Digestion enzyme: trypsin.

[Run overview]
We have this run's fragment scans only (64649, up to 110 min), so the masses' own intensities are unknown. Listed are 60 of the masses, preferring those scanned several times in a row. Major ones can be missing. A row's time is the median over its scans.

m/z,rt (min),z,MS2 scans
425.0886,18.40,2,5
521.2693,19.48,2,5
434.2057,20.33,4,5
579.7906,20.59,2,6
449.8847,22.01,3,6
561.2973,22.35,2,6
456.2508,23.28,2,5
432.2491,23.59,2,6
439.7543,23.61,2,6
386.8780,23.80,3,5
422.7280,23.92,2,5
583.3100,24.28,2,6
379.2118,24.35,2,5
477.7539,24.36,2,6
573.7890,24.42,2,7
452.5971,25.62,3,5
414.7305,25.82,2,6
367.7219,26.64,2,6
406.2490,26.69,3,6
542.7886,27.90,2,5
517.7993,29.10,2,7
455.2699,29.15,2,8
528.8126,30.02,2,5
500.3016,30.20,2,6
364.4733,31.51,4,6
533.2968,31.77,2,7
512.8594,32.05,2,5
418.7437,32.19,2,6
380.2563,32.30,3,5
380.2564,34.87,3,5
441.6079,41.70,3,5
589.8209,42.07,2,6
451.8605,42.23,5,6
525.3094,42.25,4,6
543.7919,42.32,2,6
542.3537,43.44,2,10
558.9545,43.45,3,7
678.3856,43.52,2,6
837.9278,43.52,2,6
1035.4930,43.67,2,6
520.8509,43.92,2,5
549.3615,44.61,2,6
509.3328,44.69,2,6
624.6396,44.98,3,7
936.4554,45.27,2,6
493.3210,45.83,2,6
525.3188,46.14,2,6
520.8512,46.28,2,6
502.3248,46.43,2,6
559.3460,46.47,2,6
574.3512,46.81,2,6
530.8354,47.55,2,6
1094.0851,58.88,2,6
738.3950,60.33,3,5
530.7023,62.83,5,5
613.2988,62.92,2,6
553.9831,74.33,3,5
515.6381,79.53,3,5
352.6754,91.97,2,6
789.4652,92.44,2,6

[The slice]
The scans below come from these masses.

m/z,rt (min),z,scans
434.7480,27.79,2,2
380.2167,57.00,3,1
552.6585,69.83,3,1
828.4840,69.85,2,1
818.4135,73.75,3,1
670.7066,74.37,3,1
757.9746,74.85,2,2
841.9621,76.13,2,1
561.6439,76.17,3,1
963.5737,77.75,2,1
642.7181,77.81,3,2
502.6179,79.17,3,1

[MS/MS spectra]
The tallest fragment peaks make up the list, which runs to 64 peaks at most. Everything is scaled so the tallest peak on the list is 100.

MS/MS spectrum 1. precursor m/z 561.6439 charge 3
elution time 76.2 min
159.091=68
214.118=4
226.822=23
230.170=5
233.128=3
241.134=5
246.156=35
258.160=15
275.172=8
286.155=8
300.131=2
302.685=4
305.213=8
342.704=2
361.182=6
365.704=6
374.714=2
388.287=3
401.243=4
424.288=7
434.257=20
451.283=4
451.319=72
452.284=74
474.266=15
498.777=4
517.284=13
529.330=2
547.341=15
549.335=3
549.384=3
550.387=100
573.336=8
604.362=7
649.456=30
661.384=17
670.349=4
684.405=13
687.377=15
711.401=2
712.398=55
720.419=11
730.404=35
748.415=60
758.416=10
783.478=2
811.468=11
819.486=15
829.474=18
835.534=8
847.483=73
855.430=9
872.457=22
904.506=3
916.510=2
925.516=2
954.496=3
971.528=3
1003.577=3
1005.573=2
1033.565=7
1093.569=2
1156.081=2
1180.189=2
Putative peptide: (+304.21)-FPYVNANVIDAR (very high, 99%)
Explained peaks: 246.156: y2 | 300.131: int NAN | 305.213: cleaved tag | 361.182: y3 | 424.288: a1 | 452.284: b1 | 474.266: y4 | 549.335: b2 | 573.336: y5 | 670.349: y6-17 | 684.405: a3 | 687.377: y6 | 712.398: b3 | 758.416: y7 | 811.468: b4 | 855.430: y8-17 | 872.457: y8 | 925.516: b5 | 954.496: y9-17 | 971.528: y9 | 1093.569: b7-17
Probably co-isolated: (+304.21)-EIGGSVWVVK(+304.21) (3+, m/z 561.34): 451.319: y1 | 547.341: b2 | 550.387: y2 | 604.362: b3 | 649.456: y3 | 661.384: b4 | 748.415: b5 | 835.534: y4 | 847.483: b6 | 1033.565: b7

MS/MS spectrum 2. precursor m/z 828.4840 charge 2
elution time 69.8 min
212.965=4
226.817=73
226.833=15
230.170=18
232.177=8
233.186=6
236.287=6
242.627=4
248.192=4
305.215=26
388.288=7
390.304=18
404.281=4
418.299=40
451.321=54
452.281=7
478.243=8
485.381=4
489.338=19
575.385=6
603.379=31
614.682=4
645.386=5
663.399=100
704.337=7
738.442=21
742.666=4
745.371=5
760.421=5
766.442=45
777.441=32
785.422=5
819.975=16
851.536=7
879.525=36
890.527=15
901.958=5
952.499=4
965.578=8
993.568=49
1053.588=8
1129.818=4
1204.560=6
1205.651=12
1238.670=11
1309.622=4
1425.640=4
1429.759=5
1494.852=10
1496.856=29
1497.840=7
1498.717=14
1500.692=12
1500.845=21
Putative peptide: (+304.21)-LANYLNPDK(+304.21) (very high, 99%)
Explained peaks: 305.215: cleaved tag | 390.304: a1 | 418.299: b1 | 451.321: y1 | 489.338: b2 | 575.385: a3 | 603.379: b3 | 645.386: y3-18 | 663.399: y3 | 738.442: a4 | 760.421: y4-17 | 766.442: b4 | 777.441: y4 | 819.975: p-17^2 | 851.536: a5 | 879.525: b5 | 890.527: y5 | 965.578: a6 | 993.568: b6 | 1053.588: y6 | 1205.651: b8 | 1238.670: y8

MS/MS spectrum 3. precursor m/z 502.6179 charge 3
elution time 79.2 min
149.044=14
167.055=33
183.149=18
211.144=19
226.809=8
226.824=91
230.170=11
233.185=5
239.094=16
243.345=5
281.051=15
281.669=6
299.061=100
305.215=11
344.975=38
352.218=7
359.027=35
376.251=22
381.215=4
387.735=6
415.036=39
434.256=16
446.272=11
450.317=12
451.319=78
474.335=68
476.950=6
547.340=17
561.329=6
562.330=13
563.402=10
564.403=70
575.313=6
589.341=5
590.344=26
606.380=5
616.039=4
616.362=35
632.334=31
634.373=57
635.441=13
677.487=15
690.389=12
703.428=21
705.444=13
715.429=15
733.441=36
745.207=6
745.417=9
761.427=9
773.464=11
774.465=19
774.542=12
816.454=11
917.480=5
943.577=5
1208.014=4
Putative peptide: (+304.21)-AWQALGEITGR (high, 90%)
Explained peaks: 305.215: cleaved tag | 376.251: b1 | 446.272: y4 | 562.330: b2 | 575.313: y5 | 632.334: y6 | 690.389: b3 | 745.417: y7 | 761.427: b4 | 816.454: y8

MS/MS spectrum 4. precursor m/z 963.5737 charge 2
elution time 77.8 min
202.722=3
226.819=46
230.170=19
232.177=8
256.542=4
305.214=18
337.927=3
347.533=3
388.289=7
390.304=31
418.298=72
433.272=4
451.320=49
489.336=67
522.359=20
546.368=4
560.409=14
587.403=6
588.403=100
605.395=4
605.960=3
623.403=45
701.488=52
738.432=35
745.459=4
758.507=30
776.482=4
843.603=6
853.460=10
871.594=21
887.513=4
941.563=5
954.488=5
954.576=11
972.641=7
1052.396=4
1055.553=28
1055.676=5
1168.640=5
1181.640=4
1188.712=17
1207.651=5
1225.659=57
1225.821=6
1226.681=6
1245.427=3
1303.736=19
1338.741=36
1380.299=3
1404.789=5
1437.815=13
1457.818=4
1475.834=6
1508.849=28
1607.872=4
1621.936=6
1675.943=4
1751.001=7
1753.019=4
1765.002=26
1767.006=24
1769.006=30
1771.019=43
Putative peptide: (+304.21)-IAVIGLTTDDTAK(+304.21) (low, 60%); alternatively (+304.21)-IAVLGLTTDDTAK(+304.21) (very low, 35%)
Explained peaks (top candidate): 305.214: cleaved tag | 390.304: a1 | 418.298: b1 | 451.320: y1 | 489.336: b2 | 522.359: y2 | 560.409: a3 | 588.403: b3 | 605.395: y3-18 | 623.403: y3 | 701.488: b4 | 738.432: y4 | 758.507: b5 | 843.603: a6 | 853.460: y5 | 871.594: b6 | 954.576: p-18^2 | 972.641: b7 | 1055.553: y7 | 1055.676: b8-18 | 1168.640: y8 | 1188.712: b9 | 1207.651: y9-18 | 1225.659: y9 | 1303.736: b10 | 1338.741: y10 | 1404.789: b11 | 1437.815: y11 | 1457.818: b12-18 | 1475.834: b12 | 1508.849: y12

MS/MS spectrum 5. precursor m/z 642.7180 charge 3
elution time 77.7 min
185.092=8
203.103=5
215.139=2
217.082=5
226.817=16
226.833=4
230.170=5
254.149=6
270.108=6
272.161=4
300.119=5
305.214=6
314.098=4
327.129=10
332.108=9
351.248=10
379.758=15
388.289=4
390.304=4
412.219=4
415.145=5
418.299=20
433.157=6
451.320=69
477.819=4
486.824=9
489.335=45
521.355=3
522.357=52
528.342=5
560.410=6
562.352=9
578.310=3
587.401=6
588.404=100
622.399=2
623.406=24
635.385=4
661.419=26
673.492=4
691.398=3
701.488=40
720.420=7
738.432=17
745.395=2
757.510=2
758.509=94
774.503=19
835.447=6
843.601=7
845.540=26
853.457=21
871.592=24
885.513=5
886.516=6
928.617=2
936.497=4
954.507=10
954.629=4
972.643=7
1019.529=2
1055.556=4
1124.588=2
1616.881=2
Putative peptide: (+304.21)-IAVIGLTTDDTAK(+304.21) (low, 60%); alternatively (+304.21)-IAVLGLTTDDTAK(+304.21) (very low, 35%)
Explained peaks (top candidate): 185.092: int TT-18 | 203.103: int TT | 215.139: int LT | 217.082: int TD | 254.149: int GLT-18 | 272.161: int GLT | 305.214: cleaved tag | 314.098: int TDD-18 | 332.108: int TDD | 390.304: a1 | 418.299: b1 | 433.157: int TTDD | 451.320: y1 | 489.335: b2 | 522.357: y2 | 560.410: a3 | 588.404: b3 | 623.406: y3 | 673.492: a4 | 701.488: b4 | 720.420: y4-18 | 738.432: y4 | 758.509: b5 | 835.447: y5-18 | 843.601: a6 | 853.457: y5 | 871.592: b6 | 936.497: y6-18 | 954.507: y6 | 954.629: b7-18 | 972.643: b7 | 1055.556: y7

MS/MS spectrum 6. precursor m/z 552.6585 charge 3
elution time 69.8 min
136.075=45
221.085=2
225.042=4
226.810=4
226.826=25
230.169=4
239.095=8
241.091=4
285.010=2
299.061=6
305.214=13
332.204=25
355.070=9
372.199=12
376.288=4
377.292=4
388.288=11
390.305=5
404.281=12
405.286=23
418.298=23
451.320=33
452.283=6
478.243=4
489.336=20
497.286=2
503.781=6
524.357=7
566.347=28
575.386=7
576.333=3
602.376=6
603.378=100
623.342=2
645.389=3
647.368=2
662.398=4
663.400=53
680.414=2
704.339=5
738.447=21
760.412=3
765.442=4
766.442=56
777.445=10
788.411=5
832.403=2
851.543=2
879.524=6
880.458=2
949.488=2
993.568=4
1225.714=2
Same neutral mass as scan 2, in a different charge state and at about the same time. Shared peaks include that scan's b2, b3, b4, b5, b6, y1, y3 and y4.
Putative peptide: (+304.21)-LANYLNPDK(+304.21) (very high, 99%)
Explained peaks: 136.075: imm Y | 305.214: cleaved tag | 332.204: y3^2 | 390.305: a1 | 418.298: b1 | 451.320: y1 | 489.336: b2 | 566.347: y2 | 575.386: a3 | 603.378: b3 | 645.389: y3-18 | 663.400: y3 | 738.447: a4 | 760.412: y4-17 | 766.442: b4 | 777.445: y4 | 879.524: b5 | 993.568: b6

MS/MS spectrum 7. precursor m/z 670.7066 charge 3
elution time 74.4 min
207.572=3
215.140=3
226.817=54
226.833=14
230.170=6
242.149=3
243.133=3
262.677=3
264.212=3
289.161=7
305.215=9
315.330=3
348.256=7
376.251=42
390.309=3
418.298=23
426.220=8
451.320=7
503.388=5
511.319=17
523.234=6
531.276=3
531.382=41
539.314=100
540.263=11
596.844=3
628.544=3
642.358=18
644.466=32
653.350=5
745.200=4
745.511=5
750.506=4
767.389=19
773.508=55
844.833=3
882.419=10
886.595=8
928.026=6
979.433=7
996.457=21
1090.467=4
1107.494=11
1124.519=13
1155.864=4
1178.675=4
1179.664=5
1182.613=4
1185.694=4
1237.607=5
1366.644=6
Putative peptide: (+304.21)-LLLELQNDNLNHNR (very high, 99%)
Explained peaks: 215.140: int LE-28 | 242.149: int LQ | 243.133: int LE | 289.161: y2 | 305.215: cleaved tag | 418.298: b1 | 426.220: y3 | 503.388: a2 | 523.234: y4-17 | 531.382: b2 | 540.263: y4 | 644.466: b3 | 653.350: y5 | 745.511: a4 | 767.389: y6 | 773.508: b4 | 882.419: y7 | 886.595: b5 | 979.433: y8-17 | 996.457: y8 | 1107.494: y9-17 | 1124.519: y9 | 1237.607: y10 | 1366.644: y11

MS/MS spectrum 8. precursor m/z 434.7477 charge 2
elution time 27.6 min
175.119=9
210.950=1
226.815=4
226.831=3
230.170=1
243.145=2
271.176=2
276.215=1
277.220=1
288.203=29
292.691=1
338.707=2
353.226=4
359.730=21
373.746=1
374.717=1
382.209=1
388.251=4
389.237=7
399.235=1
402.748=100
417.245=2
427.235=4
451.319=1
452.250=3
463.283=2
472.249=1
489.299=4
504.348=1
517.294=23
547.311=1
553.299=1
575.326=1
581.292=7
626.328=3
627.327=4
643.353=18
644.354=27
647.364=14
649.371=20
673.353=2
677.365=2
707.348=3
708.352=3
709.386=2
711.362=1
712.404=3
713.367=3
Putative peptide: no peptide assigned

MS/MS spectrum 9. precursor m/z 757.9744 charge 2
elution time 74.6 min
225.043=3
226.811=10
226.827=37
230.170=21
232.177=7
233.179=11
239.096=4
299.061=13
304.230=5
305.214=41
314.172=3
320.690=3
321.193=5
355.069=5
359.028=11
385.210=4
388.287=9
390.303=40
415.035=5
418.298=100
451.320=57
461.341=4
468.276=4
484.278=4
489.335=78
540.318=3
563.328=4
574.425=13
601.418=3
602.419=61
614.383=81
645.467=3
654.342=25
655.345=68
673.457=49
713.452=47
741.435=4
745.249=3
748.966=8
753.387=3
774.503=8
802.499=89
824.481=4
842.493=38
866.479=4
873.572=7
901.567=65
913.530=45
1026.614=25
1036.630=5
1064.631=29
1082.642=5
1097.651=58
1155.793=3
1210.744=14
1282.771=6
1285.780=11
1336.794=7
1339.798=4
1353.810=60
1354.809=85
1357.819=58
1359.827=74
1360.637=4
Putative peptide: (+304.21)-IALAEVYK(+304.21) (very high, 99%)
Explained peaks: 305.214: cleaved tag | 314.172: int LAE | 385.210: int ALAE | 390.303: a1 | 418.298: b1 | 451.320: y1 | 461.341: a2 | 489.335: b2 | 574.425: a3 | 602.419: b3 | 614.383: y2 | 673.457: b4 | 713.452: y3 | 748.966: p-18^2 | 774.503: a5 | 802.499: b5 | 824.481: y4-18 | 842.493: y4 | 873.572: a6 | 901.567: b6 | 913.530: y5 | 1026.614: y6 | 1036.630: a7 | 1064.631: b7 | 1097.651: y7

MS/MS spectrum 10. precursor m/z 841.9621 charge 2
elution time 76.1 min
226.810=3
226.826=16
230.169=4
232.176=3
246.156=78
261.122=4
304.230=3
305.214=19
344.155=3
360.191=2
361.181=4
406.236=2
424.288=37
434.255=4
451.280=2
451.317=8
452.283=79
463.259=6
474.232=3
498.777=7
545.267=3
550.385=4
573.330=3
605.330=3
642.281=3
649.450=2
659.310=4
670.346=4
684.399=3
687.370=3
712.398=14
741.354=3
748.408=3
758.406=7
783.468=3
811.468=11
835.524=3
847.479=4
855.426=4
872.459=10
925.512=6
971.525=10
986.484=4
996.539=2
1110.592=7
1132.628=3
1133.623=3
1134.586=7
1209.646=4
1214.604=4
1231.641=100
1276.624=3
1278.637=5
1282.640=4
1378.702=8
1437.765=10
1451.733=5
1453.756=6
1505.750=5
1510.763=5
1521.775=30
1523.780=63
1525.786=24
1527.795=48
The same neutral mass as scan 1, in a different charge state and at about the same time. Recurring here: scan 1's b5, y2, y3, y5, y6, y7, y8 and y9.
Putative peptide: (+304.21)-FPYVNANVIDAR (very high, 99%)
Explained peaks: 246.156: y2 | 261.122: int PY | 305.214: cleaved tag | 344.155: y3-17 | 360.191: int PYV | 361.181: y3 | 424.288: a1 | 452.283: b1 | 474.232: int PYVN | 545.267: int PYVNA | 573.330: y5 | 659.310: int PYVNAN | 670.346: y6-17 | 684.399: a3 | 687.370: y6 | 712.398: b3 | 758.406: y7 | 783.468: a4 | 811.468: b4 | 855.426: y8-17 | 872.459: y8 | 925.512: b5 | 971.525: y9 | 996.539: b6 | 1110.592: b7 | 1134.586: y10 | 1209.646: b8 | 1214.604: y11-17 | 1231.641: y11 | 1437.765: b10

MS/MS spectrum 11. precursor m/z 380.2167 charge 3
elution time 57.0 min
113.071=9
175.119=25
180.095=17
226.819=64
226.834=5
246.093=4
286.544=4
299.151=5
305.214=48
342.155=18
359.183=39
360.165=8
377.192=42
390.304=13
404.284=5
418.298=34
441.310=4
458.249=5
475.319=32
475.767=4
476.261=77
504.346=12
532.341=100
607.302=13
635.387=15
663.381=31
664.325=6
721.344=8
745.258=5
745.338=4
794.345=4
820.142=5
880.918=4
Putative peptide: (+304.21)-LGGMVW(+15.99)R (high, 90%)
Explained peaks: 175.119: y1 | 305.214: cleaved tag | 359.183: y2-18 | 360.165: y2-17 | 377.192: y2 | 390.304: a1 | 418.298: b1 | 458.249: y3-18 | 475.319: b2 | 476.261: y3 | 504.346: a3 | 532.341: b3 | 607.302: y4 | 635.387: a4 | 663.381: b4 | 664.325: y5 | 721.344: y6

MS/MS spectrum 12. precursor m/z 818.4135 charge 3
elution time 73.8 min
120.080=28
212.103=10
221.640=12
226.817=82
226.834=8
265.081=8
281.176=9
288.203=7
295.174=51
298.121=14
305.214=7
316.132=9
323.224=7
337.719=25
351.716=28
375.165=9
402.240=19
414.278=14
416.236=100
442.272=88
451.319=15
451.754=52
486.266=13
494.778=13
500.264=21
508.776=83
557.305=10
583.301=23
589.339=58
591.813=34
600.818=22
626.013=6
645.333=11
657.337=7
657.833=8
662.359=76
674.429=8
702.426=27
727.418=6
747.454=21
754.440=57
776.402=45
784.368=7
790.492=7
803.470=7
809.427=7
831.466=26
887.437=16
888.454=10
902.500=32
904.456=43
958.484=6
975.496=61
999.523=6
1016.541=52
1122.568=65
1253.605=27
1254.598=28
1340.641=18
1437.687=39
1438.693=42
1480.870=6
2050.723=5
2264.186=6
Putative peptide: (+304.21)-HFLEANPSMFAQNPNYLR (very high, 99%)
Explained peaks: 120.080: imm F | 212.103: int NP | 221.640: b1^2 | 288.203: y2 | 295.174: b2^2 | 298.121: int PSM-18 | 305.214: cleaved tag | 316.132: int PSM | 351.716: b3^2 | 375.165: int PNY | 414.278: a1 | 416.236: b4^2 | 442.272: b1 | 451.754: b5^2 | 500.264: b6-17^2 | 508.776: b6^2 | 557.305: b7^2 | 589.339: b2 | 591.813: b8-18^2 | 600.818: b8^2 | 645.333: y5-17 | 657.337: b9-18^2 | 662.359: y5 | 674.429: a3 | 702.426: b3 | 776.402: y6 | 803.470: a4 | 831.466: b4 | 887.437: y7-17 | 902.500: b5 | 904.456: y7 | 975.496: y8 | 999.523: b6-17 | 1016.541: b6 | 1122.568: y9 | 1253.605: y10 | 1254.598: y10 iso1 | 1340.641: y11 | 1437.687: y12 | 1438.693: y12 iso1

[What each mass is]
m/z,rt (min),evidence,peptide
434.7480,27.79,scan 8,not assigned
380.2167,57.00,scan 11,(+304.21)-LGGMVW(+15.99)R
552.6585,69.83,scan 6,(+304.21)-LANYLNPDK(+304.21)
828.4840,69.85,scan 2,(+304.21)-LANYLNPDK(+304.21)
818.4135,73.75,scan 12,(+304.21)-HFLEANPSMFAQNPNYLR
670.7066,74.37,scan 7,(+304.21)-LLLELQNDNLNHNR
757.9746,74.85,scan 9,(+304.21)-IALAEVYK(+304.21)
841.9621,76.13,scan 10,(+304.21)-FPYVNANVIDAR
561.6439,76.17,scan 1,(+304.21)-FPYVNANVIDAR
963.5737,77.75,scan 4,(+304.21)-IAVIGLTTDDTAK(+304.21) (I or L uncertain)
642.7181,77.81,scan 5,(+304.21)-IAVIGLTTDDTAK(+304.21) (I or L uncertain)
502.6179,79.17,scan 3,(+304.21)-AWQALGEITGR